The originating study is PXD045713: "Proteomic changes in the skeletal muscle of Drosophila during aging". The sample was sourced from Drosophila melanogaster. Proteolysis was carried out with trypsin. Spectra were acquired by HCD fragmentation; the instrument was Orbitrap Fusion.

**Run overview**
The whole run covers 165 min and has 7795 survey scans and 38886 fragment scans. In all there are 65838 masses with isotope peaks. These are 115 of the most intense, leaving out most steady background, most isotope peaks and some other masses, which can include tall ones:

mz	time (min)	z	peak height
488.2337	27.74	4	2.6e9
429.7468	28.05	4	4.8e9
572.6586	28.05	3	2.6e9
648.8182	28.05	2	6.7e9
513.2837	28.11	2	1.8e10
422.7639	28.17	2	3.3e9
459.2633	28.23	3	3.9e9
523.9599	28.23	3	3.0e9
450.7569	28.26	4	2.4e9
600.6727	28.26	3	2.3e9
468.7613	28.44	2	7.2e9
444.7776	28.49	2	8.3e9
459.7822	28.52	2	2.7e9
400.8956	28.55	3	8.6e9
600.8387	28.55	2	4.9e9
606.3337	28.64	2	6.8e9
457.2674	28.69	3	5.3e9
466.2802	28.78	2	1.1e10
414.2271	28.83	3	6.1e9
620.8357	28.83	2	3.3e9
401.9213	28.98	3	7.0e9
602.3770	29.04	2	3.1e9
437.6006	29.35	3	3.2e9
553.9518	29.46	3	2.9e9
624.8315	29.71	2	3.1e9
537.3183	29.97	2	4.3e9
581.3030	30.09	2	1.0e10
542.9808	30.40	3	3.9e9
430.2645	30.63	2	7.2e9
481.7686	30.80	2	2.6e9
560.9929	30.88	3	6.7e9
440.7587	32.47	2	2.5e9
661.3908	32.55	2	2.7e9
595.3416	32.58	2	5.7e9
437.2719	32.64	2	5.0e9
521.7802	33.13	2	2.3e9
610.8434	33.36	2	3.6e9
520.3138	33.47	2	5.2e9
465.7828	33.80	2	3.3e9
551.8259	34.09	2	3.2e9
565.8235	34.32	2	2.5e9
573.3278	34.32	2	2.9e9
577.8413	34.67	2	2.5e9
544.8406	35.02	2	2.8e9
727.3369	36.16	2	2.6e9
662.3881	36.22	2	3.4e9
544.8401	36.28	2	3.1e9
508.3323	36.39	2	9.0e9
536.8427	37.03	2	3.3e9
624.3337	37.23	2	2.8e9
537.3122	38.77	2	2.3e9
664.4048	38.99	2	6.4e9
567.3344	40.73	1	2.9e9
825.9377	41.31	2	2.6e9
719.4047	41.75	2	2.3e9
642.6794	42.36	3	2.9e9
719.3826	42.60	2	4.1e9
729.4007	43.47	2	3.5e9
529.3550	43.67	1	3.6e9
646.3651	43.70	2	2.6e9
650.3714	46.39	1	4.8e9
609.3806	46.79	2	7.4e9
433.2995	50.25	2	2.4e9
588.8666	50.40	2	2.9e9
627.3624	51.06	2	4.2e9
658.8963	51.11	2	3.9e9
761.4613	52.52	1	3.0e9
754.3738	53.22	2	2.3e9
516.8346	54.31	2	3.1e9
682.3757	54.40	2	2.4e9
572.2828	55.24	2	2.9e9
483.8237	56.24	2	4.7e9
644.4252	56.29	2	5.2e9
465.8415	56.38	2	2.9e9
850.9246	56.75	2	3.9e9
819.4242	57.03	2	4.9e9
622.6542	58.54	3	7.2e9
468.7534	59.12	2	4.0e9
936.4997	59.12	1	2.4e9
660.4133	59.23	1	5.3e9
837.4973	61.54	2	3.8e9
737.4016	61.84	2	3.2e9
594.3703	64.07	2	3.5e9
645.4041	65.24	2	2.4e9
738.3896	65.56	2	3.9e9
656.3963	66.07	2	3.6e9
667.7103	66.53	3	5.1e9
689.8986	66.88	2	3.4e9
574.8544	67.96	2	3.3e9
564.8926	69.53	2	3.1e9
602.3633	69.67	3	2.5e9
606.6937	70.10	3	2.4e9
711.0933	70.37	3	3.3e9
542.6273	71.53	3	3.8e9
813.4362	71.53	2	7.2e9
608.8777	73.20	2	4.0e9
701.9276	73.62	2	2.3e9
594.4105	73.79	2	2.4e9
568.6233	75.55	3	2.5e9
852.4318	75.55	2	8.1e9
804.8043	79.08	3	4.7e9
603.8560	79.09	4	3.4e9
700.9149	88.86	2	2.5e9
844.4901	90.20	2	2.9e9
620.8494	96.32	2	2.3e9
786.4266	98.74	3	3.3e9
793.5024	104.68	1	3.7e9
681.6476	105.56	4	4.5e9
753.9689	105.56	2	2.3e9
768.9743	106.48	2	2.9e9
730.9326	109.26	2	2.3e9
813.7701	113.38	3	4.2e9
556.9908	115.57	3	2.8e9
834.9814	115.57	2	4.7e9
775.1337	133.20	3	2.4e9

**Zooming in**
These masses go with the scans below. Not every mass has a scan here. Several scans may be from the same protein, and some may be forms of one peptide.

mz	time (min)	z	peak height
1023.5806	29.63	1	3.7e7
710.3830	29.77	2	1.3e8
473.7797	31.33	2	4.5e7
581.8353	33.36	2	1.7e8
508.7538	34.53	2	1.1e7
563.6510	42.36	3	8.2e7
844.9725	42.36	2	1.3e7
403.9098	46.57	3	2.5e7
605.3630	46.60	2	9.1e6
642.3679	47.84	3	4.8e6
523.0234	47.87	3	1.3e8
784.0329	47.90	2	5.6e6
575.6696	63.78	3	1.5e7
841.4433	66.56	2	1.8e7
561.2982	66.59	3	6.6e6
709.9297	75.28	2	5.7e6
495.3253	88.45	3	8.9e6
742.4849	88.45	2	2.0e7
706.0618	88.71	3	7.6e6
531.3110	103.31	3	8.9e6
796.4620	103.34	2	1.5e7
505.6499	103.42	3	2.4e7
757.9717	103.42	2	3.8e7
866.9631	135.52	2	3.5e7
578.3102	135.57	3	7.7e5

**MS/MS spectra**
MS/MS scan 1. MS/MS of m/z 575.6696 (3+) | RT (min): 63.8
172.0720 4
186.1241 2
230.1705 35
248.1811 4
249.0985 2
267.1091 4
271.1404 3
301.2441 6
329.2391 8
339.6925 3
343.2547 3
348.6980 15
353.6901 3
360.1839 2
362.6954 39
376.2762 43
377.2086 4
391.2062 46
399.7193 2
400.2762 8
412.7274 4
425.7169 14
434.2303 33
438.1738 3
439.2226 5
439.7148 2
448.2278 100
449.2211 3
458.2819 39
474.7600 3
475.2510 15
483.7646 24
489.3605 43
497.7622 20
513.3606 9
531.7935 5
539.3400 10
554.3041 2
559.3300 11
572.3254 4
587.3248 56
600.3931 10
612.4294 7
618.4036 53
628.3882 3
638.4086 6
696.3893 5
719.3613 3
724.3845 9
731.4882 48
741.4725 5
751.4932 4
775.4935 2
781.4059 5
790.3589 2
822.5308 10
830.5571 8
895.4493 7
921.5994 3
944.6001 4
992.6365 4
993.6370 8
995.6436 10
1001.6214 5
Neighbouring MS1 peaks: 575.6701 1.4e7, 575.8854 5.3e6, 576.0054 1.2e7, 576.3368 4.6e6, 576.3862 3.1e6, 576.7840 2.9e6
What each peak is:
m/z 376.2762: y1
m/z 489.3605: y2
m/z 618.4036: y3
m/z 731.4882: y4
m/z 830.5571: y5
m/z 944.6001: y6
m/z 1001.6214: y7
m/z 343.2547: b1
m/z 458.2819: b2
m/z 587.3248: b3
m/z 724.3845: b4
m/z 362.6954: b4^2
m/z 781.4059: b5
m/z 391.2062: b5^2
m/z 895.4493: b6
m/z 448.2278: b6^2
m/z 497.7622: b7^2
m/z 554.3041: b8^2
m/z 600.3931: y3-18
m/z 353.6901: b4-18^2
m/z 439.2226: b6-18^2
m/z 439.7148: b6-17^2
m/z 559.3300: a3
m/z 696.3893: a4
m/z 172.0720: int GN
m/z 249.0985: int EH-18
m/z 267.1091: int EH
m/z 271.1404: int GNV
m/z 438.1738: int EHGN
m/z 230.1705: whole tag
What it could be:
* (+229.16)-LDEHGNVLELK(+229.16) (99%)

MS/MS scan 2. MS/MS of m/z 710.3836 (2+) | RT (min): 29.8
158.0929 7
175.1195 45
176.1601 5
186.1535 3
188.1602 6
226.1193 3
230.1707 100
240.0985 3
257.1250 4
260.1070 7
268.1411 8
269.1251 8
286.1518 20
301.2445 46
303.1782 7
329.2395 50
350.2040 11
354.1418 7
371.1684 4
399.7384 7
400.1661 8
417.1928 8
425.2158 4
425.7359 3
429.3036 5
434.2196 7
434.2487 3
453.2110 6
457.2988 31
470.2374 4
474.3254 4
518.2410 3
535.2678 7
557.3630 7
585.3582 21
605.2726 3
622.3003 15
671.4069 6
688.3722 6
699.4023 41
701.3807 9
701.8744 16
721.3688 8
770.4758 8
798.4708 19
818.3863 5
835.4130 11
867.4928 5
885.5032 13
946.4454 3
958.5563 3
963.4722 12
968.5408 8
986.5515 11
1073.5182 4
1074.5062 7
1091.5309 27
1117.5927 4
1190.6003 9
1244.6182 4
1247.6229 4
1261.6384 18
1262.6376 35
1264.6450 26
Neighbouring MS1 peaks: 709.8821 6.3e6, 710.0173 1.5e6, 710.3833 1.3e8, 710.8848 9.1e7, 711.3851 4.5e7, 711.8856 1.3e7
What each peak is:
m/z 175.1195: y1
m/z 303.1782: y2
m/z 434.2196: y3
m/z 535.2678: y4
m/z 622.3003: y5
m/z 721.3688: y6
m/z 835.4130: y7
m/z 963.4722: y8
m/z 1091.5309: y9
m/z 329.2395: b1
m/z 457.2988: b2
m/z 585.3582: b3
m/z 699.4023: b4
m/z 798.4708: b5
m/z 885.5032: b6
m/z 986.5515: b7
m/z 1117.5927: b8
m/z 158.0929: y1-17
m/z 286.1518: y2-17
m/z 417.1928: y3-17
m/z 518.2410: y4-17
m/z 605.2726: y5-17
m/z 818.3863: y7-17
m/z 946.4454: y8-17
m/z 1073.5182: y9-18
m/z 1074.5062: y9-17
m/z 867.4928: b6-18
m/z 968.5408: b7-18
m/z 301.2445: a1
m/z 429.3036: a2
m/z 557.3630: a3
m/z 671.4069: a4
m/z 770.4758: a5
m/z 958.5563: a7
m/z 701.3807: prec-18^2
m/z 701.8744: prec-17^2
m/z 257.1250: int QQ
m/z 260.1070: int MQ
m/z 371.1684: int QQN
m/z 470.2374: int QQNV
m/z 230.1707: whole tag
What it could be:
* (+229.16)-VQQNVSTMQR (99%)

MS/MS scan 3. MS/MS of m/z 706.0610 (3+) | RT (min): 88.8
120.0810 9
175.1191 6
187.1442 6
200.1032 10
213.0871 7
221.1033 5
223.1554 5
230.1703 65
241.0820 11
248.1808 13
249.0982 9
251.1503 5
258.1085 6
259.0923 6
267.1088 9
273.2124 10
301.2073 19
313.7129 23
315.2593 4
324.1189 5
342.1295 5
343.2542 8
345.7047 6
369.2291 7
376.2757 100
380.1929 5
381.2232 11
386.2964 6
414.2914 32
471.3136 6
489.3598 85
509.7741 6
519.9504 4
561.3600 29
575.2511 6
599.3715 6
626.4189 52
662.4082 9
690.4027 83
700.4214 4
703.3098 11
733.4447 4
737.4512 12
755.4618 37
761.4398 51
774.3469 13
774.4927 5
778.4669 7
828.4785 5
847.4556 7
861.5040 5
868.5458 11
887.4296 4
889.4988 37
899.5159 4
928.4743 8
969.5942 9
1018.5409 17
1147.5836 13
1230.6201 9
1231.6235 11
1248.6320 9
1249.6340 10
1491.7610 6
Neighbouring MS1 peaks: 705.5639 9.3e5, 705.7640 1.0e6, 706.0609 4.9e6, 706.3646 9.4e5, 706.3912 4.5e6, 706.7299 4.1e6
What each peak is:
m/z 376.2757: y1
m/z 489.3598: y2
m/z 626.4189: y3
m/z 313.7129: y3^2
m/z 755.4618: y4
m/z 868.5458: y5
m/z 969.5942: y6
m/z 301.2073: b1
m/z 414.2914: b2
m/z 561.3600: b3
m/z 690.4027: b4
m/z 761.4398: b5
m/z 889.4988: b6
m/z 1018.5409: b7
m/z 1147.5836: b8
m/z 1248.6320: b9
m/z 737.4512: y4-18
m/z 369.2291: y4-18^2
m/z 1230.6201: b9-18
m/z 273.2124: a1
m/z 386.2964: a2
m/z 662.4082: a4
m/z 733.4447: a5
m/z 861.5040: a6
m/z 200.1032: int AQ
m/z 223.1554: int HL-28
m/z 241.0820: int EE-18
m/z 249.0982: int EH-18
m/z 251.1503: int HL
m/z 258.1085: int QE
m/z 259.0923: int EE
m/z 267.1088: int EH
m/z 380.1929: int IEH
m/z 120.0810: immonium F
m/z 230.1703: whole tag
m/z 1231.6235: b9-18 iso1
m/z 1249.6340: b9 iso1
What it could be:
* (+229.16)-AIFEAQEETIEHLK(+229.16) (99%)

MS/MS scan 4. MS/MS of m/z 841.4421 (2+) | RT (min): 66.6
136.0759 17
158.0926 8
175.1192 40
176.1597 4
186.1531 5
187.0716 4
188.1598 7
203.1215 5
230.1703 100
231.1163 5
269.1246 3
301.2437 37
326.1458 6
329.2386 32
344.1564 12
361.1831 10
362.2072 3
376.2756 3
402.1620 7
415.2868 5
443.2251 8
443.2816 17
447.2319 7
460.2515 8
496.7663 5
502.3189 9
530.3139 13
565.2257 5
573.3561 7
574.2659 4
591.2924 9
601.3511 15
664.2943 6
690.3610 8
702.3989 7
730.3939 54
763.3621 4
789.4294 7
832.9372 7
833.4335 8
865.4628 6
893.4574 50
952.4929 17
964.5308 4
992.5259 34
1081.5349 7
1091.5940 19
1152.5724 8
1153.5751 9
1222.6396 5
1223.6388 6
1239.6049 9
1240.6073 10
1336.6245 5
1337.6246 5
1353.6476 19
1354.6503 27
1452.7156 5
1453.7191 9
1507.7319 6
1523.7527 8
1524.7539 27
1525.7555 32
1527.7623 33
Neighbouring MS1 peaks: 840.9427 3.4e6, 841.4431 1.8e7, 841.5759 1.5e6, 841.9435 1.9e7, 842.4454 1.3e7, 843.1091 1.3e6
What each peak is:
m/z 175.1192: y1
m/z 361.1831: y3
m/z 460.2515: y4
m/z 591.2924: y5
m/z 690.3610: y6
m/z 789.4294: y7
m/z 952.4929: y8
m/z 1081.5349: y9
m/z 1152.5724: y10
m/z 1239.6049: y11
m/z 1353.6476: y12
m/z 329.2386: b1
m/z 443.2816: b2
m/z 530.3139: b3
m/z 601.3511: b4
m/z 730.3939: b5
m/z 893.4574: b6
m/z 992.5259: b7
m/z 1091.5940: b8
m/z 1222.6396: b9
m/z 158.0926: y1-17
m/z 344.1564: y3-17
m/z 443.2251: y4-17
m/z 574.2659: y5-17
m/z 1336.6245: y12-17
m/z 301.2437: a1
m/z 415.2868: a2
m/z 502.3189: a3
m/z 573.3561: a4
m/z 702.3989: a5
m/z 865.4628: a6
m/z 964.5308: a7
m/z 832.9372: prec-17^2
m/z 187.0716: int GE
m/z 203.1215: int VM-28
m/z 231.1163: int VM
m/z 362.2072: int YVV
m/z 402.1620: int NSAE
m/z 136.0759: immonium Y
m/z 230.1703: whole tag
m/z 833.4335: prec-17^2 iso1
m/z 1153.5751: y10 iso1
m/z 1223.6388: b9 iso1
m/z 1240.6073: y11 iso1
m/z 1337.6246: y12-17 iso1
m/z 1354.6503: y12 iso1
What it could be:
* (+229.16)-VNSAEYVVMVGER (99%)

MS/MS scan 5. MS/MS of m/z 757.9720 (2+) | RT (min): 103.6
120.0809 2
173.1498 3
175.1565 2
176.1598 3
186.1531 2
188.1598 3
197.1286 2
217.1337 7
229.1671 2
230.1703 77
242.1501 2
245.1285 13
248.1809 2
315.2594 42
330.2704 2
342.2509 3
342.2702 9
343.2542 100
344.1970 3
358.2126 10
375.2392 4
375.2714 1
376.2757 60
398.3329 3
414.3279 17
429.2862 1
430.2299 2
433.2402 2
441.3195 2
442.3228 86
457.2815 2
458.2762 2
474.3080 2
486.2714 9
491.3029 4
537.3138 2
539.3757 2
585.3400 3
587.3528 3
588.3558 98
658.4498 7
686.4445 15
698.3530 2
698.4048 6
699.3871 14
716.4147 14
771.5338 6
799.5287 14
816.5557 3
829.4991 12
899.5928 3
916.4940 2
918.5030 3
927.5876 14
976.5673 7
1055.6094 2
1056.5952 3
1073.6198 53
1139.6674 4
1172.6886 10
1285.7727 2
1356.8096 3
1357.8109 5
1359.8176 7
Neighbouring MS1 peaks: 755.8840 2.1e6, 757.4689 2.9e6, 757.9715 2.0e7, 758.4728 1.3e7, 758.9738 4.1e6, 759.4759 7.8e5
What each peak is:
m/z 376.2757: y1
m/z 491.3029: y2
m/z 588.3558: y3
m/z 716.4147: y4
m/z 829.4991: y5
m/z 976.5673: y6
m/z 1073.6198: y7
m/z 537.3138: y7^2
m/z 1172.6886: y8
m/z 343.2542: b1
m/z 442.3228: b2
m/z 539.3757: b3
m/z 686.4445: b4
m/z 799.5287: b5
m/z 927.5876: b6
m/z 1139.6674: b8
m/z 698.4048: y4-18
m/z 699.3871: y4-17
m/z 1055.6094: y7-18
m/z 1056.5952: y7-17
m/z 315.2594: a1
m/z 414.3279: a2
m/z 658.4498: a4
m/z 771.5338: a5
m/z 899.5928: a6
m/z 197.1286: int VP
m/z 217.1337: int PF-28
m/z 242.1501: int LQ
m/z 245.1285: int PF
m/z 344.1970: int VPF
m/z 358.2126: int PFL
m/z 457.2815: int VPFL
m/z 486.2714: int PFLQ
m/z 698.3530: int PFLQPD
m/z 120.0809: immonium F
m/z 230.1703: whole tag
What it could be:
* (+229.16)-IVPFLQPDK(+229.16) (99%)

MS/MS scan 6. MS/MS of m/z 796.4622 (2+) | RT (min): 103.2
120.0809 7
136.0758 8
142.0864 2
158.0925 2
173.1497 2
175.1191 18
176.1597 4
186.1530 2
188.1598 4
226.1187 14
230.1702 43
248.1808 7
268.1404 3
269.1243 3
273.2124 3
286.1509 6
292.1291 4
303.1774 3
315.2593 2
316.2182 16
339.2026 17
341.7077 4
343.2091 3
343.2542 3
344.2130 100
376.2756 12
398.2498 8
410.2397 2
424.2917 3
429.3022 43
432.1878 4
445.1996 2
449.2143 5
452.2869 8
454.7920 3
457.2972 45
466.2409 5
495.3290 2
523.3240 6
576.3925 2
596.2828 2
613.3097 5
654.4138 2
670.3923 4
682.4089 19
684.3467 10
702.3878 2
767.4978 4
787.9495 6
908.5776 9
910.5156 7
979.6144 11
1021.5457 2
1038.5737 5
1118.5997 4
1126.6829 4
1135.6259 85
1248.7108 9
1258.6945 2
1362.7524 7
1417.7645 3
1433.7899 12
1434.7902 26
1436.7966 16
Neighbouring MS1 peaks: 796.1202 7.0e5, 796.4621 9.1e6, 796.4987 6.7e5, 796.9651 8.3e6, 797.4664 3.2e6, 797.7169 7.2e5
What each peak is:
m/z 175.1191: y1
m/z 303.1774: y2
m/z 466.2409: y3
m/z 613.3097: y4
m/z 684.3467: y5
m/z 910.5156: y7
m/z 1038.5737: y8
m/z 1135.6259: y9
m/z 1248.7108: y10
m/z 344.2130: b1
m/z 457.2972: b2
m/z 682.4089: b4
m/z 908.5776: b6
m/z 979.6144: b7
m/z 1126.6829: b8
m/z 158.0925: y1-17
m/z 286.1509: y2-17
m/z 449.2143: y3-17
m/z 596.2828: y4-17
m/z 1021.5457: y8-17
m/z 1118.5997: y9-17
m/z 316.2182: a1
m/z 429.3022: a2
m/z 654.4138: a4
m/z 787.9495: prec-17^2
m/z 226.1187: int PQ
m/z 292.1291: int YQ
m/z 339.2026: int IPQ
m/z 452.2869: int IPQL
m/z 523.3240: int PQLIA
m/z 670.3923: int PQLIAF
m/z 120.0809: immonium F
m/z 136.0758: immonium Y
m/z 230.1702: whole tag
What it could be:
* (+229.16)-NIPQLIAFYQR (99%)

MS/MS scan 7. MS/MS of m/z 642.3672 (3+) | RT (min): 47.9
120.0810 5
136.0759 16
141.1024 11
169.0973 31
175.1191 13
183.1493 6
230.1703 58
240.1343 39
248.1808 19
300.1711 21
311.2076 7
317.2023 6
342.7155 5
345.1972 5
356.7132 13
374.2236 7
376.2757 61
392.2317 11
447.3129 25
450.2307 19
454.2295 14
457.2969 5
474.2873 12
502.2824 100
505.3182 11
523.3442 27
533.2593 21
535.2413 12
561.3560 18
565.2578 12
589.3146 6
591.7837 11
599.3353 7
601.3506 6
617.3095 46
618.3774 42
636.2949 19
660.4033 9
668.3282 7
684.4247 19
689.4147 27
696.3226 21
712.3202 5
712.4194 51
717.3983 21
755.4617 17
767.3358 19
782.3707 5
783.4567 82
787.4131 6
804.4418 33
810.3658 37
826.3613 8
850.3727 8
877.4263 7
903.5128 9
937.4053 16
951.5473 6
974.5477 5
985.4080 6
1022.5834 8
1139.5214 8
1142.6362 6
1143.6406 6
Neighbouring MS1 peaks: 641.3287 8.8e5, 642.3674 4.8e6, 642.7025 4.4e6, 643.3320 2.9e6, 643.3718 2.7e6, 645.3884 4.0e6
What each peak is:
m/z 376.2757: y1
m/z 447.3129: y2
m/z 561.3560: y3
m/z 618.3774: y4
m/z 689.4147: y5
m/z 804.4418: y6
m/z 903.5128: y7
m/z 974.5477: y8
m/z 1142.6362: y10
m/z 317.2023: b1
m/z 374.2236: b2
m/z 502.2824: b3
m/z 599.3353: b4
m/z 712.4194: b5
m/z 783.4567: b6
m/z 951.5473: b8
m/z 1022.5834: b9
m/z 601.3506: y4-17
m/z 787.4131: y6-17
m/z 474.2873: a3
m/z 684.4247: a5
m/z 755.4617: a6
m/z 141.1024: int AP-28
m/z 169.0973: int AP
m/z 240.1343: int APA
m/z 454.2295: int PAAVD
m/z 230.1703: whole tag
m/z 1143.6406: y10 iso1
What it could be:
* (+229.16)-SGQPLAPAAVDAGNAK(+229.16) (99%)

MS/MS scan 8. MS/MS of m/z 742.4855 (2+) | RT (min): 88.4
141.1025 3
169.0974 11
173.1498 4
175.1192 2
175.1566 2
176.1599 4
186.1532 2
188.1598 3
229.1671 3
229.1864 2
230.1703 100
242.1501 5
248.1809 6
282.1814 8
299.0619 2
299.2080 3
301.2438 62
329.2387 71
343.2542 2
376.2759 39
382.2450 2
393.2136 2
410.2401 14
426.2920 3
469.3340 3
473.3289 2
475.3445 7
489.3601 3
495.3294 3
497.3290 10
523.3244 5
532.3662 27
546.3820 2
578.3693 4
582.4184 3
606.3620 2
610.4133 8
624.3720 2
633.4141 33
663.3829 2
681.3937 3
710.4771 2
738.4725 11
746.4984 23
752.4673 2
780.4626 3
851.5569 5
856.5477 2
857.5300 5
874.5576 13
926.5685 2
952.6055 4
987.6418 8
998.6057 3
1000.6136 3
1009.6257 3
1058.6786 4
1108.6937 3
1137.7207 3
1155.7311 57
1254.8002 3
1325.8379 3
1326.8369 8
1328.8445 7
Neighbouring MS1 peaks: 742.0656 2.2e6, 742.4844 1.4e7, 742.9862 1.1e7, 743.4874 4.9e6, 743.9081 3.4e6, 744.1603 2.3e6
What each peak is:
m/z 376.2759: y1
m/z 475.3445: y2
m/z 532.3662: y3
m/z 633.4141: y4
m/z 746.4984: y5
m/z 874.5576: y6
m/z 987.6418: y7
m/z 1058.6786: y8
m/z 1155.7311: y9
m/z 578.3693: y9^2
m/z 329.2387: b1
m/z 426.2920: b2
m/z 497.3290: b3
m/z 610.4133: b4
m/z 738.4725: b5
m/z 851.5569: b6
m/z 952.6055: b7
m/z 1009.6257: b8
m/z 1108.6937: b9
m/z 856.5477: y6-18
m/z 857.5300: y6-17
m/z 1137.7207: y9-18
m/z 301.2438: a1
m/z 469.3340: a3
m/z 582.4184: a4
m/z 710.4771: a5
m/z 141.1025: int PA-28
m/z 169.0974: int PA
m/z 242.1501: int LQ
m/z 282.1814: int PAL
m/z 410.2401: int PALQ
m/z 523.3244: int PALQL
m/z 624.3720: int PALQLT
m/z 230.1703: whole tag
What it could be:
* (+229.16)-VPALQLTGVK(+229.16) (99%)

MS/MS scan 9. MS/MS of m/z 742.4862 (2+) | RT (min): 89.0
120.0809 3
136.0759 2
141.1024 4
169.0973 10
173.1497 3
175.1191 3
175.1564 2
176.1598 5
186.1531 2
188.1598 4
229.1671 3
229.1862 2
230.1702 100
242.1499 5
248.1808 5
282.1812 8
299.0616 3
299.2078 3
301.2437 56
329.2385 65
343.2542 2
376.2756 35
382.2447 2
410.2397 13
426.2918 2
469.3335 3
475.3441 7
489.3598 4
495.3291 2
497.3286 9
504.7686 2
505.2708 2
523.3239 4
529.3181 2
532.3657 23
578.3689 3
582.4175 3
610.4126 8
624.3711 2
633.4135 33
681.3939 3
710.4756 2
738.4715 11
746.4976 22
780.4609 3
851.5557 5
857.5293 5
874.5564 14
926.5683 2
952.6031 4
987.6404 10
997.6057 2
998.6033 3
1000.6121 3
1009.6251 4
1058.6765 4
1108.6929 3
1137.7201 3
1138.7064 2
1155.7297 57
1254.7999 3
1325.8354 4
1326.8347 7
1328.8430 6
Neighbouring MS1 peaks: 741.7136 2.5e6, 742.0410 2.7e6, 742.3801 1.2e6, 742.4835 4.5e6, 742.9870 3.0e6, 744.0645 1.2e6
The same precursor as scan 8. Shared peaks include that scan's y3, y4, y5, y6, y7, y8, y9 and y9^2.
What each peak is:
m/z 376.2756: y1
m/z 475.3441: y2
m/z 532.3657: y3
m/z 633.4135: y4
m/z 746.4976: y5
m/z 874.5564: y6
m/z 987.6404: y7
m/z 1058.6765: y8
m/z 1155.7297: y9
m/z 578.3689: y9^2
m/z 329.2385: b1
m/z 426.2918: b2
m/z 497.3286: b3
m/z 610.4126: b4
m/z 738.4715: b5
m/z 851.5557: b6
m/z 952.6031: b7
m/z 1009.6251: b8
m/z 1108.6929: b9
m/z 857.5293: y6-17
m/z 1137.7201: y9-18
m/z 1138.7064: y9-17
m/z 301.2437: a1
m/z 469.3335: a3
m/z 582.4175: a4
m/z 710.4756: a5
m/z 141.1024: int PA-28
m/z 169.0973: int PA
m/z 242.1499: int LQ
m/z 282.1812: int PAL
m/z 410.2397: int PALQ
m/z 523.3239: int PALQL
m/z 624.3711: int PALQLT
m/z 230.1702: whole tag
What it could be:
* (+229.16)-VPALQLTGVK(+229.16) (99%)

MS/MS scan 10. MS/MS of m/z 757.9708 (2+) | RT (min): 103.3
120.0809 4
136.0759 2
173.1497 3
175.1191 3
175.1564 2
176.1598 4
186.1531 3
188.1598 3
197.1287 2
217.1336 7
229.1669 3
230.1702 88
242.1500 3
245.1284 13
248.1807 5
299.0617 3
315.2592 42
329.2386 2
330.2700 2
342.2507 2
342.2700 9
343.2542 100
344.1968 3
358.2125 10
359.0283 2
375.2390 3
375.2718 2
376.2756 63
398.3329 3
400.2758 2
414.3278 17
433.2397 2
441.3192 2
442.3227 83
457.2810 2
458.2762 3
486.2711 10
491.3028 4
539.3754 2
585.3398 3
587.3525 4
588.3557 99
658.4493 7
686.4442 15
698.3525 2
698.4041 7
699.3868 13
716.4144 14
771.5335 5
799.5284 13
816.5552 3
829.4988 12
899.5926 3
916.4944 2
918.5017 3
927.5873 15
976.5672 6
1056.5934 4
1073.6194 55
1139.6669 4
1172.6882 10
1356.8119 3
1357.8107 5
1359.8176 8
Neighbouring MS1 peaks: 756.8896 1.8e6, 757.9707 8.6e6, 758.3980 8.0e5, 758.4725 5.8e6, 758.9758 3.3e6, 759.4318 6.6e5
Same precursor as scan 5 and at about the same time. Shared peaks include that scan's y1, y2, y3, y4, y5, y6, y7 and y8.
What each peak is:
m/z 376.2756: y1
m/z 491.3028: y2
m/z 588.3557: y3
m/z 716.4144: y4
m/z 829.4988: y5
m/z 976.5672: y6
m/z 1073.6194: y7
m/z 1172.6882: y8
m/z 343.2542: b1
m/z 442.3227: b2
m/z 539.3754: b3
m/z 686.4442: b4
m/z 799.5284: b5
m/z 927.5873: b6
m/z 1139.6669: b8
m/z 698.4041: y4-18
m/z 699.3868: y4-17
m/z 1056.5934: y7-17
m/z 315.2592: a1
m/z 414.3278: a2
m/z 658.4493: a4
m/z 771.5335: a5
m/z 899.5926: a6
m/z 197.1287: int VP
m/z 217.1336: int PF-28
m/z 242.1500: int LQ
m/z 245.1284: int PF
m/z 344.1968: int VPF
m/z 358.2125: int PFL
m/z 457.2810: int VPFL
m/z 486.2711: int PFLQ
m/z 698.3525: int PFLQPD
m/z 120.0809: immonium F
m/z 230.1702: whole tag
What it could be:
* (+229.16)-IVPFLQPDK(+229.16) (99%)

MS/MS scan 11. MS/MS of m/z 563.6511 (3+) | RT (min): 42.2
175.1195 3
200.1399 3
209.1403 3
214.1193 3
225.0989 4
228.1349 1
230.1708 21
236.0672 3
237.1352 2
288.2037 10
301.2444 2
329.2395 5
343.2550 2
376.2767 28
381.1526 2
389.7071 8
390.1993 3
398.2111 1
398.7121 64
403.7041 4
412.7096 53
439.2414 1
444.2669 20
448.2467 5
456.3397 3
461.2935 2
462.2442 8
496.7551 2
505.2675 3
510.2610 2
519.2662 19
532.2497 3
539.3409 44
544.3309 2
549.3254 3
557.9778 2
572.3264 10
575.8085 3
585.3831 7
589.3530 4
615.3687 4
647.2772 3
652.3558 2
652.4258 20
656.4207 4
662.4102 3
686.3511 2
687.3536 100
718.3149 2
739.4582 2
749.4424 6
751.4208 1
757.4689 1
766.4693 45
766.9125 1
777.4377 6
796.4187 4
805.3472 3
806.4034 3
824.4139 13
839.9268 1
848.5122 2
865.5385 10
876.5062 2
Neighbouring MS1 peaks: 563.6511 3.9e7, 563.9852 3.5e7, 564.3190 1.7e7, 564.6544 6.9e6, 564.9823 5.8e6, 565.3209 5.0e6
What each peak is:
m/z 376.2767: y1
m/z 539.3409: y2
m/z 652.4258: y3
m/z 766.4693: y4
m/z 865.5385: y5
m/z 329.2395: b1
m/z 444.2669: b2
m/z 572.3264: b3
m/z 687.3536: b4
m/z 824.4139: b5
m/z 412.7096: b5^2
m/z 462.2442: b6^2
m/z 519.2662: b7^2
m/z 575.8085: b8^2
m/z 749.4424: y4-17
m/z 848.5122: y5-17
m/z 806.4034: b5-18
m/z 403.7041: b5-18^2
m/z 510.2610: b7-18^2
m/z 301.2444: a1
m/z 544.3309: a3
m/z 796.4187: a5
m/z 557.9778: prec-17^3
m/z 200.1399: int NL-28
m/z 209.1403: int HV-28
m/z 214.1193: int VN
m/z 228.1349: int NL
m/z 237.1352: int HV
m/z 381.1526: int QDH
m/z 230.1708: whole tag
What it could be:
* (+229.16)-VDQDHVNLYK(+229.16) (99%)
Apparently also in the isolation window: (+229.16)-LLEATQSADENNR (3+, m/z 563.96): y1 175.1195, b2 456.3397, y4 532.2497, b3 585.3831, y5 647.2772, b4 656.4207, y6 718.3149, b5 757.4689, y7 805.3472

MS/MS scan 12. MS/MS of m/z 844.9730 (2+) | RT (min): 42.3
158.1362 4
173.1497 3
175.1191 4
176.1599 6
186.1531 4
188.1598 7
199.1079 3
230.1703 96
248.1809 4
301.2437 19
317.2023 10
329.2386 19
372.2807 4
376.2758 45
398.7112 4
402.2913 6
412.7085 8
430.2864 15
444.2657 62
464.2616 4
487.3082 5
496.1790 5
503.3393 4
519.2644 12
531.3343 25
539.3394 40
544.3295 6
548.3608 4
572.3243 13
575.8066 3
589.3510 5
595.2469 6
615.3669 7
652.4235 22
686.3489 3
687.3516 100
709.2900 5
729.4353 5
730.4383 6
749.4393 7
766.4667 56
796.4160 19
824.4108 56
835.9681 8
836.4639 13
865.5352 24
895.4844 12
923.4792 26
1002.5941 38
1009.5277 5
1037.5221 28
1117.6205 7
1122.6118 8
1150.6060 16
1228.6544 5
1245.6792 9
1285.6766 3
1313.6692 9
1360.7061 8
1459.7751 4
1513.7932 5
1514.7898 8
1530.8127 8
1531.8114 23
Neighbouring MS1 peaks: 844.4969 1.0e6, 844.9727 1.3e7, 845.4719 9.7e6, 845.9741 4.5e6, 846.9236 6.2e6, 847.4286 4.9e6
The same neutral mass as scan 11, at another charge and at about the same time. Shared peaks include that scan's b5^2, b7^2, b8^2, y1, y2, y3, y4 and y5.
What each peak is:
m/z 376.2758: y1
m/z 539.3394: y2
m/z 652.4235: y3
m/z 766.4667: y4
m/z 865.5352: y5
m/z 1002.5941: y6
m/z 1117.6205: y7
m/z 1245.6792: y8
m/z 1360.7061: y9
m/z 329.2386: b1
m/z 444.2657: b2
m/z 572.3243: b3
m/z 687.3516: b4
m/z 824.4108: b5
m/z 412.7085: b5^2
m/z 923.4792: b6
m/z 1037.5221: b7
m/z 519.2644: b7^2
m/z 1150.6060: b8
m/z 575.8066: b8^2
m/z 1313.6692: b9
m/z 749.4393: y4-17
m/z 1228.6544: y8-17
m/z 301.2437: a1
m/z 544.3295: a3
m/z 796.4160: a5
m/z 895.4844: a6
m/z 1009.5277: a7
m/z 1122.6118: a8
m/z 1285.6766: a9
m/z 835.9681: prec-18^2
m/z 836.4639: prec-17^2
m/z 464.2616: int HVNL
m/z 496.1790: int DQDH
m/z 230.1703: whole tag
What it could be:
* (+229.16)-VDQDHVNLYK(+229.16) (99%)

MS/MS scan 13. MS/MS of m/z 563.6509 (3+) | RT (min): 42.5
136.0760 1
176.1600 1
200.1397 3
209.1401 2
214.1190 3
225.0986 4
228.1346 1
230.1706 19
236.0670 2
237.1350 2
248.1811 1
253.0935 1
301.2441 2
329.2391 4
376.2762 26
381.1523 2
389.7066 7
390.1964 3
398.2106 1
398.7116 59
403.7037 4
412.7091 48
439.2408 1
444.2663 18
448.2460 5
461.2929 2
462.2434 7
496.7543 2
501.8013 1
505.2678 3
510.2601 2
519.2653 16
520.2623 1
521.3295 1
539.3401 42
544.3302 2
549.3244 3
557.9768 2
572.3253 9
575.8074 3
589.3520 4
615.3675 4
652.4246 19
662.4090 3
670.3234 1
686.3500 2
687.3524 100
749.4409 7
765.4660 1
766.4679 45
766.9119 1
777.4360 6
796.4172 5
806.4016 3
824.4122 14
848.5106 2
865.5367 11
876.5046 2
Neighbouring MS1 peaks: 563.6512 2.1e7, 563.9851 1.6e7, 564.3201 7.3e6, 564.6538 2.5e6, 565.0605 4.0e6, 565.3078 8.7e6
The same neutral mass as scan 12, at another charge and at about the same time. Shared peaks include scan 12's b5^2, b7^2, b8^2, y1, y2, y3, y4 and y5.
What each peak is:
m/z 376.2762: y1
m/z 539.3401: y2
m/z 652.4246: y3
m/z 766.4679: y4
m/z 865.5367: y5
m/z 501.8013: y6^2
m/z 329.2391: b1
m/z 444.2663: b2
m/z 572.3253: b3
m/z 687.3524: b4
m/z 824.4122: b5
m/z 412.7091: b5^2
m/z 462.2434: b6^2
m/z 519.2653: b7^2
m/z 575.8074: b8^2
m/z 521.3295: y2-18
m/z 749.4409: y4-17
m/z 848.5106: y5-17
m/z 670.3234: b4-17
m/z 806.4016: b5-18
m/z 403.7037: b5-18^2
m/z 510.2601: b7-18^2
m/z 301.2441: a1
m/z 544.3302: a3
m/z 796.4172: a5
m/z 557.9768: prec-17^3
m/z 200.1397: int NL-28
m/z 209.1401: int HV-28
m/z 214.1190: int VN
m/z 225.0986: int DH-28
m/z 228.1346: int NL
m/z 237.1350: int HV
m/z 253.0935: int DH
m/z 381.1523: int QDH
m/z 136.0760: immonium Y
m/z 230.1706: whole tag
What it could be:
* (+229.16)-VDQDHVNLYK(+229.16) (99%)

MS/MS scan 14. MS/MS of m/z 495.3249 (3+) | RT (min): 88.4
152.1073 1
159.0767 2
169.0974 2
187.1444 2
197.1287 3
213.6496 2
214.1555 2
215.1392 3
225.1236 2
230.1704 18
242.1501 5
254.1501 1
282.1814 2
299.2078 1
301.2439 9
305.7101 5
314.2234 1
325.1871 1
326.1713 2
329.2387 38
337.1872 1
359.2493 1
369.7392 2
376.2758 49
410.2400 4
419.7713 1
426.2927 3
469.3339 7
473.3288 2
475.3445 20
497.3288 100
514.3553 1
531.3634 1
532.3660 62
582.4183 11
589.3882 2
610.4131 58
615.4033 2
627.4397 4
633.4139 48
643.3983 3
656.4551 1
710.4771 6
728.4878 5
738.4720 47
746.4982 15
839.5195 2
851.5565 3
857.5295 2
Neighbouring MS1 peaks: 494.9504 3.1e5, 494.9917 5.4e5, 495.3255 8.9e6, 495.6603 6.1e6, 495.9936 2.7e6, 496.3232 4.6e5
The same neutral mass as scan 8, at another charge and at about the same time. The peaks in common include that scan's b4, b5, b6, y1, y2, y3, y4 and y5.
What each peak is:
m/z 376.2758: y1
m/z 475.3445: y2
m/z 532.3660: y3
m/z 633.4139: y4
m/z 746.4982: y5
m/z 329.2387: b1
m/z 426.2927: b2
m/z 497.3288: b3
m/z 610.4131: b4
m/z 738.4720: b5
m/z 851.5565: b6
m/z 359.2493: y1-17
m/z 514.3553: y3-18
m/z 615.4033: y4-18
m/z 728.4878: y5-18
m/z 857.5295: y6-17
m/z 301.2439: a1
m/z 469.3339: a3
m/z 582.4183: a4
m/z 710.4771: a5
m/z 159.0767: int TG
m/z 169.0974: int PA
m/z 187.1444: int LT-28
m/z 197.1287: int LT-18
m/z 214.1555: int LQ-28
m/z 215.1392: int LT
m/z 242.1501: int LQ
m/z 282.1814: int PAL
m/z 410.2400: int PALQ
m/z 230.1704: whole tag
What it could be:
* (+229.16)-VPALQLTGVK(+229.16) (99%)

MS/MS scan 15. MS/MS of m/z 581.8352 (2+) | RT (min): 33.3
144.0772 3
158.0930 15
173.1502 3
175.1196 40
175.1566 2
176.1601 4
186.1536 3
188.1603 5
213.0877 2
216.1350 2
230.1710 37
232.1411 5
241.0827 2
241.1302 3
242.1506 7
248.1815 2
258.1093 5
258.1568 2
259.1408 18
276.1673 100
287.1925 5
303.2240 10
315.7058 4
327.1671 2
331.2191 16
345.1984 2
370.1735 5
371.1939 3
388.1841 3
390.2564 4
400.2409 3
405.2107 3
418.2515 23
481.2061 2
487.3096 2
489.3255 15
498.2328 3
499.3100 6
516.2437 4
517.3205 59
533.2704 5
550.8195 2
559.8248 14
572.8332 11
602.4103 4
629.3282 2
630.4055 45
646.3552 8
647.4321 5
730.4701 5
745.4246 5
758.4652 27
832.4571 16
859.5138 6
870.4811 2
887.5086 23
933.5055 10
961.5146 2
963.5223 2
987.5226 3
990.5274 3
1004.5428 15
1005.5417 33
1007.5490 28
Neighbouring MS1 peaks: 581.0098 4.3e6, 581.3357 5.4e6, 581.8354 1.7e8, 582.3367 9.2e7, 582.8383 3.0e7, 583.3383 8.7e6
What each peak is:
m/z 175.1196: y1
m/z 276.1673: y2
m/z 405.2107: y3
m/z 533.2704: y4
m/z 646.3552: y5
m/z 745.4246: y6
m/z 832.4571: y7
m/z 331.2191: b1
m/z 418.2515: b2
m/z 517.3205: b3
m/z 630.4055: b4
m/z 758.4652: b5
m/z 887.5086: b6
m/z 158.0930: y1-17
m/z 258.1568: y2-18
m/z 259.1408: y2-17
m/z 388.1841: y3-17
m/z 516.2437: y4-17
m/z 629.3282: y5-17
m/z 400.2409: b2-18
m/z 499.3100: b3-18
m/z 870.4811: b6-17
m/z 303.2240: a1
m/z 390.2564: a2
m/z 489.3255: a3
m/z 602.4103: a4
m/z 730.4701: a5
m/z 859.5138: a6
m/z 572.8332: prec-18^2
m/z 242.1506: int LQ
m/z 258.1093: int QE
m/z 371.1939: int LQE
m/z 230.1710: whole tag
What it could be:
* (+229.16)-TSVLQETR (99%)

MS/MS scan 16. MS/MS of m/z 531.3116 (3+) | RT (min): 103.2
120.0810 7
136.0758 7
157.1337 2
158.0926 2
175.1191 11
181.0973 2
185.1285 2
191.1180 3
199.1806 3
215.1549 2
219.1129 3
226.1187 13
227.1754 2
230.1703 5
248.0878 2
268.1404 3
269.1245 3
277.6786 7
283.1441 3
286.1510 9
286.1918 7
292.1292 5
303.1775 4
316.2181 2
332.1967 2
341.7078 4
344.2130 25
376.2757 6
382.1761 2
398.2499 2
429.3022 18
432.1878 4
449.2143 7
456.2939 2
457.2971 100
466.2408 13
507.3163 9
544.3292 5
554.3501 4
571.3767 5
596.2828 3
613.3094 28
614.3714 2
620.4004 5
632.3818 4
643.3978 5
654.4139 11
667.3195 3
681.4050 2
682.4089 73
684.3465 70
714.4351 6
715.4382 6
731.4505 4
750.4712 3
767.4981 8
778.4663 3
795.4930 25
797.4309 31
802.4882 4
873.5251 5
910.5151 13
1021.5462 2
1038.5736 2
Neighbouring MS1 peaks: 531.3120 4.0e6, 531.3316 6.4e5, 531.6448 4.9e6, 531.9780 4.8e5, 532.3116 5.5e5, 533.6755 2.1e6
The same neutral mass as scan 6, in a different charge state and at about the same time. Shared peaks include that scan's b4, y1, y2, y3, y4, y5, y7 and y8.
What each peak is:
m/z 175.1191: y1
m/z 303.1775: y2
m/z 466.2408: y3
m/z 613.3094: y4
m/z 684.3465: y5
m/z 797.4309: y6
m/z 910.5151: y7
m/z 1038.5736: y8
m/z 344.2130: b1
m/z 457.2971: b2
m/z 554.3501: b3
m/z 682.4089: b4
m/z 795.4930: b5
m/z 158.0926: y1-17
m/z 286.1510: y2-17
m/z 449.2143: y3-17
m/z 596.2828: y4-17
m/z 667.3195: y5-17
m/z 1021.5462: y8-17
m/z 778.4663: b5-17
m/z 316.2181: a1
m/z 429.3022: a2
m/z 654.4139: a4
m/z 767.4981: a5
m/z 157.1337: int IA-28
m/z 185.1285: int IA
m/z 191.1180: int AF-28
m/z 199.1806: int LI-28
m/z 219.1129: int AF
m/z 226.1187: int PQ
m/z 227.1754: int LI
m/z 292.1292: int YQ
m/z 332.1967: int IAF
m/z 382.1761: int AFY
m/z 120.0810: immonium F
m/z 136.0758: immonium Y
m/z 230.1703: whole tag
What it could be:
* (+229.16)-NIPQLIAFYQR (99%)

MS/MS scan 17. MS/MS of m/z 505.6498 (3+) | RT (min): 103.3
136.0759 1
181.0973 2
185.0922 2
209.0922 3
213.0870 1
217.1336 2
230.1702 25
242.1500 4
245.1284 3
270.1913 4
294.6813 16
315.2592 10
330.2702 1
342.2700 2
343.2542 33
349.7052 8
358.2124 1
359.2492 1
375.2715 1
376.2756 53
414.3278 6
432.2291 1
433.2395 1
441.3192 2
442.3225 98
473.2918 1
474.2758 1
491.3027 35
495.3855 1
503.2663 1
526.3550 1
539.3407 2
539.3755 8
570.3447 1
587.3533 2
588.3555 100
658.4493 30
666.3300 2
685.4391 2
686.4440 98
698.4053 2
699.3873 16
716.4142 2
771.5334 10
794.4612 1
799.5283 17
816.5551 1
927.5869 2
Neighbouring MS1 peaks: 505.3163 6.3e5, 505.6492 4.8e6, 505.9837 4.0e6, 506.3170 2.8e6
Same neutral mass as scan 10, at another charge and at about the same time. Recurring here: scan 10's b3, b4, b5, b6, y1, y2, y3 and y4.
What each peak is:
m/z 376.2756: y1
m/z 491.3027: y2
m/z 588.3555: y3
m/z 294.6813: y3^2
m/z 716.4142: y4
m/z 343.2542: b1
m/z 442.3225: b2
m/z 539.3755: b3
m/z 686.4440: b4
m/z 799.5283: b5
m/z 927.5869: b6
m/z 359.2492: y1-17
m/z 473.2918: y2-18
m/z 474.2758: y2-17
m/z 570.3447: y3-18
m/z 698.4053: y4-18
m/z 699.3873: y4-17
m/z 349.7052: y4-18^2
m/z 315.2592: a1
m/z 414.3278: a2
m/z 658.4493: a4
m/z 771.5334: a5
m/z 185.0922: int PD-28
m/z 213.0870: int PD
m/z 217.1336: int PF-28
m/z 242.1500: int LQ
m/z 245.1284: int PF
m/z 358.2124: int PFL
m/z 230.1702: whole tag
What it could be:
* (+229.16)-IVPFLQPDK(+229.16) (99%)

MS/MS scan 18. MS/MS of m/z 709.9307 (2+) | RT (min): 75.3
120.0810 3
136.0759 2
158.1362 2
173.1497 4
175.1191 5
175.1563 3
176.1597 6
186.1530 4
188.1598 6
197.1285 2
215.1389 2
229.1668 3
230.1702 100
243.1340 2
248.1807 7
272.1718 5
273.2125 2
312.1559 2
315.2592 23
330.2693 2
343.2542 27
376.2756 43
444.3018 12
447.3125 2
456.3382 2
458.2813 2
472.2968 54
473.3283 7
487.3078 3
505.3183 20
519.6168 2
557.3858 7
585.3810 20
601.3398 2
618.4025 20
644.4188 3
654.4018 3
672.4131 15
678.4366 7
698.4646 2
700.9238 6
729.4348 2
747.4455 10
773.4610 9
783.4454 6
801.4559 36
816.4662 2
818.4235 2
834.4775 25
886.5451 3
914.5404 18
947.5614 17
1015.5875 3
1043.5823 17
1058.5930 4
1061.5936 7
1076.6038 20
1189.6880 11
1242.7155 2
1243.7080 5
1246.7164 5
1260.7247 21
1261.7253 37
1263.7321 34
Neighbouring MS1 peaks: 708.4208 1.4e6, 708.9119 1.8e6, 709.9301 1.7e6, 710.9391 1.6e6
What each peak is:
m/z 376.2756: y1
m/z 505.3183: y2
m/z 618.4025: y3
m/z 747.4455: y4
m/z 834.4775: y5
m/z 947.5614: y6
m/z 1076.6038: y7
m/z 343.2542: b1
m/z 472.2968: b2
m/z 585.3810: b3
m/z 672.4131: b4
m/z 801.4559: b5
m/z 914.5404: b6
m/z 1043.5823: b7
m/z 487.3078: y2-18
m/z 729.4348: y4-18
m/z 816.4662: y5-18
m/z 1058.5930: y7-18
m/z 654.4018: b4-18
m/z 783.4454: b5-18
m/z 315.2592: a1
m/z 444.3018: a2
m/z 557.3858: a3
m/z 644.4188: a4
m/z 773.4610: a5
m/z 886.5451: a6
m/z 1015.5875: a7
m/z 700.9238: prec-18^2
m/z 215.1389: int EL-28
m/z 243.1340: int EL
m/z 230.1702: whole tag
What it could be:
* (+229.16)-LELSELEK(+229.16) (99%)

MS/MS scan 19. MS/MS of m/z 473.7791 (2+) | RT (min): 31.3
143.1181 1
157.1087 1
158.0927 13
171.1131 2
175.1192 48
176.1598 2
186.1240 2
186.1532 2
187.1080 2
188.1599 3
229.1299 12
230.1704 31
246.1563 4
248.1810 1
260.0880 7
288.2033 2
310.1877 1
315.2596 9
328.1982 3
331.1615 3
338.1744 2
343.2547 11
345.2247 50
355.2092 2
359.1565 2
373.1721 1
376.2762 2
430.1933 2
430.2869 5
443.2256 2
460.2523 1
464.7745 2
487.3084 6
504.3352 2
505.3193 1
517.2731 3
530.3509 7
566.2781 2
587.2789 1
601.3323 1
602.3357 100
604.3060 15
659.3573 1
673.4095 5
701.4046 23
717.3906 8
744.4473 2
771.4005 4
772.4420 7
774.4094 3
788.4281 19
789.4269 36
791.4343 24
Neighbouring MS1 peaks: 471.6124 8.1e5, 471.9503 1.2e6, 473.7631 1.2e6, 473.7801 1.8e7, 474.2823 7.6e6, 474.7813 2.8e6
What each peak is:
m/z 175.1192: y1
m/z 246.1563: y2
m/z 345.2247: y3
m/z 460.2523: y4
m/z 517.2731: y5
m/z 604.3060: y6
m/z 343.2547: b1
m/z 430.2869: b2
m/z 487.3084: b3
m/z 602.3357: b4
m/z 701.4046: b5
m/z 772.4420: b6
m/z 157.1087: y1-18
m/z 158.0927: y1-17
m/z 229.1299: y2-17
m/z 328.1982: y3-17
m/z 443.2256: y4-17
m/z 587.2789: y6-17
m/z 315.2596: a1
m/z 673.4095: a5
m/z 744.4473: a6
m/z 464.7745: prec-18^2
m/z 143.1181: int VA-28
m/z 171.1131: int VA
m/z 260.0880: int SGD
m/z 359.1565: int SGDV
m/z 230.1704: whole tag
What it could be:
* (+229.16)-LSGDVAR (99%)

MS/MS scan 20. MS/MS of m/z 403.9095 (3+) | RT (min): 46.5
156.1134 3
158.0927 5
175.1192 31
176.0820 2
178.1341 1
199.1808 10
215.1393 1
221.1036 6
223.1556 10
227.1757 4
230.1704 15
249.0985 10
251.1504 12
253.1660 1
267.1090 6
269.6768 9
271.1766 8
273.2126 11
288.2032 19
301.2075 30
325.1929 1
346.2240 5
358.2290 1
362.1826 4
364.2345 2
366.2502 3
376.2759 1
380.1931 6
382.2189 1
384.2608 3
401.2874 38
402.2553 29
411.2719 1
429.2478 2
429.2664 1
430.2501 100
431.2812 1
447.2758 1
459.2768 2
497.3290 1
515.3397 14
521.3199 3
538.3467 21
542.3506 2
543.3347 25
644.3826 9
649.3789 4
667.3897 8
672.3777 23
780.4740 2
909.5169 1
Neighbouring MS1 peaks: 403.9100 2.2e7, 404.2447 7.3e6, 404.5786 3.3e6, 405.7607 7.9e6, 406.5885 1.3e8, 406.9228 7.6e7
What each peak is:
m/z 175.1192: y1
m/z 288.2032: y2
m/z 401.2874: y3
m/z 538.3467: y4
m/z 269.6768: y4^2
m/z 667.3897: y5
m/z 780.4740: y6
m/z 909.5169: y7
m/z 301.2075: b1
m/z 430.2501: b2
m/z 543.3347: b3
m/z 672.3777: b4
m/z 158.0927: y1-17
m/z 271.1766: y2-17
m/z 384.2608: y3-17
m/z 521.3199: y4-17
m/z 649.3789: y5-18
m/z 325.1929: y5-18^2
m/z 273.2126: a1
m/z 402.2553: a2
m/z 515.3397: a3
m/z 644.3826: a4
m/z 199.1808: int LI-28
m/z 223.1556: int HL-28
m/z 227.1757: int LI
m/z 249.0985: int EH-18
m/z 251.1504: int HL
m/z 267.1090: int EH
m/z 362.1826: int IEH-18
m/z 364.2345: int HLI
m/z 380.1931: int IEH
m/z 230.1704: whole tag
What it could be:
* (+229.16)-AEIEHLIR (99%)

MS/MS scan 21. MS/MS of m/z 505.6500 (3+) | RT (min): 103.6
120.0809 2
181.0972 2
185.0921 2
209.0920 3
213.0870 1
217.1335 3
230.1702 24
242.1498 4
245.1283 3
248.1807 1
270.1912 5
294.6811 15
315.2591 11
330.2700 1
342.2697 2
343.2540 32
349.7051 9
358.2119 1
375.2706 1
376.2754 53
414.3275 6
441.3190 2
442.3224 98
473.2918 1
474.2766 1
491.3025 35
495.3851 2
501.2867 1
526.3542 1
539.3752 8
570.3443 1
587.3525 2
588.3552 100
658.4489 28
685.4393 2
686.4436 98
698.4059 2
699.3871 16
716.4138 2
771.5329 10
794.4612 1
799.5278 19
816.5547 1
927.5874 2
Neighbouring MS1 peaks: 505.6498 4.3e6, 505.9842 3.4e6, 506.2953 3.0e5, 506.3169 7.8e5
Same precursor as scan 17 and at about the same time. The peaks in common include that scan's b4, b5, b6, y1, y2, y3, y3^2 and y4.
What each peak is:
m/z 376.2754: y1
m/z 491.3025: y2
m/z 588.3552: y3
m/z 294.6811: y3^2
m/z 716.4138: y4
m/z 343.2540: b1
m/z 442.3224: b2
m/z 539.3752: b3
m/z 686.4436: b4
m/z 799.5278: b5
m/z 927.5874: b6
m/z 473.2918: y2-18
m/z 474.2766: y2-17
m/z 570.3443: y3-18
m/z 698.4059: y4-18
m/z 699.3871: y4-17
m/z 349.7051: y4-18^2
m/z 315.2591: a1
m/z 414.3275: a2
m/z 658.4489: a4
m/z 771.5329: a5
m/z 185.0921: int PD-28
m/z 213.0870: int PD
m/z 217.1335: int PF-28
m/z 242.1498: int LQ
m/z 245.1283: int PF
m/z 358.2119: int PFL
m/z 120.0809: immonium F
m/z 230.1702: whole tag
What it could be:
* (+229.16)-IVPFLQPDK(+229.16) (99%)

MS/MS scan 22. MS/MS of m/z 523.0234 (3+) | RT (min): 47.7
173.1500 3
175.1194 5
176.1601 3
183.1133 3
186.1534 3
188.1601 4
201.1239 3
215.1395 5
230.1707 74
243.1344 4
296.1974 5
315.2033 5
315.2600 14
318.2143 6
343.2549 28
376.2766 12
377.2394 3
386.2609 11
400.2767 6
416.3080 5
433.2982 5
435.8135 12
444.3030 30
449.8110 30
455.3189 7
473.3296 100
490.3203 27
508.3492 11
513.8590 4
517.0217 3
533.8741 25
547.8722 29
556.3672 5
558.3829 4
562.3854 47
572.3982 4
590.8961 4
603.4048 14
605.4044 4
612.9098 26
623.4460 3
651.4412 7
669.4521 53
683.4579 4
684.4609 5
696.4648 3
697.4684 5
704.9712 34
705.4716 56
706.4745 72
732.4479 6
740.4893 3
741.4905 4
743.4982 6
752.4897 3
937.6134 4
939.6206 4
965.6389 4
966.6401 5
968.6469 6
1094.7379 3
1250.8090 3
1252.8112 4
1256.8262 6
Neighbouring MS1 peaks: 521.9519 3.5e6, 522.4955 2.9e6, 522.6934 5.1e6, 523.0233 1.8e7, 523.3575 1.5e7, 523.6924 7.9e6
What each peak is:
m/z 376.2766: y1
m/z 473.3296: y2
m/z 572.3982: y3
m/z 669.4521: y4
m/z 513.8590: y5^2
m/z 562.3854: y6^2
m/z 612.9098: y7^2
m/z 343.2549: b1
m/z 444.3030: b2
m/z 449.8110: b4^2
m/z 1094.7379: b6
m/z 547.8722: b6^2
m/z 455.3189: y2-18
m/z 651.4412: y4-18
m/z 315.2600: a1
m/z 416.3080: a2
m/z 517.0217: prec-18^3
m/z 556.3672: int TPK(+229.16)
m/z 230.1707: whole tag
What it could be:
* (+229.16)-LTPK(+229.16)PVPK(+229.16) (99%)

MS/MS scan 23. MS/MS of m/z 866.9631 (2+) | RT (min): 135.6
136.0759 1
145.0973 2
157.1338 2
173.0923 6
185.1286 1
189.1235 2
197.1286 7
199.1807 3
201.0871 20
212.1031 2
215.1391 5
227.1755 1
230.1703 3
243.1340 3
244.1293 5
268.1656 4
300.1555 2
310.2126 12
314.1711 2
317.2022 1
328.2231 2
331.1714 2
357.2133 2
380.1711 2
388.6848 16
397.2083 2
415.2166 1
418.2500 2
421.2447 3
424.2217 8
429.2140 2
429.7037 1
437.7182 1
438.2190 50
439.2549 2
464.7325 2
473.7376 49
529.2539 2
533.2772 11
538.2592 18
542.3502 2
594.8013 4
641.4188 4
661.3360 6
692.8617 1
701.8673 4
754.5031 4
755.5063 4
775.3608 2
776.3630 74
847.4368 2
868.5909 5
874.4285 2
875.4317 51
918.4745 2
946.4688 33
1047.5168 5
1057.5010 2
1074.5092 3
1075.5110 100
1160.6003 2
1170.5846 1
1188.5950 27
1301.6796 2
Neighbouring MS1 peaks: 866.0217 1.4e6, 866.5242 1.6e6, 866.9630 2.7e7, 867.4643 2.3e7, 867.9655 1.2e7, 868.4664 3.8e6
What each peak is:
m/z 189.1235: y2
m/z 317.2022: b1
m/z 418.2500: b2
m/z 533.2772: b3
m/z 661.3360: b4
m/z 776.3630: b5
m/z 875.4317: b6
m/z 946.4688: b7
m/z 1075.5110: b8
m/z 1188.5950: b9
m/z 1301.6796: b10
m/z 1057.5010: b8-18
m/z 1170.5846: b9-18
m/z 847.4368: a6
m/z 918.4745: a7
m/z 1047.5168: a8
m/z 1160.6003: a9
m/z 145.0973: int TA-28
m/z 157.1338: int AI-28
m/z 173.0923: int TA
m/z 185.1286: int AI
m/z 197.1286: int IT-18
m/z 199.1807: int LI-28
m/z 201.0871: int AE
m/z 215.1391: int IT
m/z 227.1755: int LI
m/z 243.1340: int EL
m/z 244.1293: int TAA
m/z 300.1555: int VAE
m/z 310.2126: int LIT-18
m/z 314.1711: int AEL
m/z 328.2231: int LIT
m/z 357.2133: int ITAA
m/z 230.1703: whole tag
What it could be:
* (+229.16)-STDQDVAELITAAIG (99%)

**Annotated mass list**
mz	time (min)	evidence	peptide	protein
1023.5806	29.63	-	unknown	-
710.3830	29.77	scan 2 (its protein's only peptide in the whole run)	(+229.16)-VQQNVSTMQR	Syx7 (rests on one peptide)
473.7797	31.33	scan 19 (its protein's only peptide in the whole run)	(+229.16)-LSGDVAR	Tmem63 (rests on one peptide)
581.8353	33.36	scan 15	(+229.16)-TSVLQETR	gammaCOP
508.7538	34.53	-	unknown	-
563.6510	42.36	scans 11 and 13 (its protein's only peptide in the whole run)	(+229.16)-VDQDHVNLYK(+229.16)	IP04554p (Q4QPU9) (rests on one peptide)
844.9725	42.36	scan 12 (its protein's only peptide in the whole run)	(+229.16)-VDQDHVNLYK(+229.16)	IP04554p (Q4QPU9) (rests on one peptide)
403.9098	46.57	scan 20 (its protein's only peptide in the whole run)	(+229.16)-AEIEHLIR	Inositol-1-monophosphatase (Q9VUW1) (rests on one peptide)
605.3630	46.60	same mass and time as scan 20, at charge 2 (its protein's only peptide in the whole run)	(+229.16)-AEIEHLIR	Inositol-1-monophosphatase (Q9VUW1) (rests on one peptide)
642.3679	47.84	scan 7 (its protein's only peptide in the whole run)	(+229.16)-SGQPLAPAAVDAGNAK(+229.16)	RRM domain-containing protein (Q9VT19) (rests on one peptide)
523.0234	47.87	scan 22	(+229.16)-LTPK(+229.16)PVPK(+229.16)	Tkt
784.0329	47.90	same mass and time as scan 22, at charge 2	(+229.16)-LTPK(+229.16)PVPK(+229.16)	Tkt
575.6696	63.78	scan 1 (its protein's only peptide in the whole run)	(+229.16)-LDEHGNVLELK(+229.16)	CG17528 (rests on one peptide)
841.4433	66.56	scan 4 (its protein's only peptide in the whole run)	(+229.16)-VNSAEYVVMVGER	Oligopeptide transporter 1 (X2JCG8) (rests on one peptide)
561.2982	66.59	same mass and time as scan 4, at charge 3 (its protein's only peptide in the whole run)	(+229.16)-VNSAEYVVMVGER	Oligopeptide transporter 1 (X2JCG8) (rests on one peptide)
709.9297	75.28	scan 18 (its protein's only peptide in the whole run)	(+229.16)-LELSELEK(+229.16)	Ripalpha (rests on one peptide)
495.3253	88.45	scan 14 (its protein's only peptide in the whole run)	(+229.16)-VPALQLTGVK(+229.16)	IP16242p (Q29QZ8) (rests on one peptide)
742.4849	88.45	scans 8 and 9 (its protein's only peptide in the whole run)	(+229.16)-VPALQLTGVK(+229.16)	IP16242p (Q29QZ8) (rests on one peptide)
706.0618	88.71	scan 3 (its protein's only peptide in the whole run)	(+229.16)-AIFEAQEETIEHLK(+229.16)	Snx16 (rests on one peptide)
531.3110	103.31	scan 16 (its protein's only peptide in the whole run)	(+229.16)-NIPQLIAFYQR	TotX (rests on one peptide)
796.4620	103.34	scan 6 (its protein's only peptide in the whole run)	(+229.16)-NIPQLIAFYQR	TotX (rests on one peptide)
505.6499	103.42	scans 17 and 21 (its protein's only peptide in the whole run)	(+229.16)-IVPFLQPDK(+229.16)	LP10922p (Q9VPH6) (rests on one peptide)
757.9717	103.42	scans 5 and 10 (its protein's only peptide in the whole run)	(+229.16)-IVPFLQPDK(+229.16)	LP10922p (Q9VPH6) (rests on one peptide)
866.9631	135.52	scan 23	(+229.16)-STDQDVAELITAAIG	gammaCOP
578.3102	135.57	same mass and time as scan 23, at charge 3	(+229.16)-STDQDVAELITAAIG	gammaCOP

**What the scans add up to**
- Scans 15 and 23: 2 peptides of Coatomer subunit gamma (gammaCOP, Q8I0G5). These scans cover residues 30-37 and 869-883 of its 883 residues.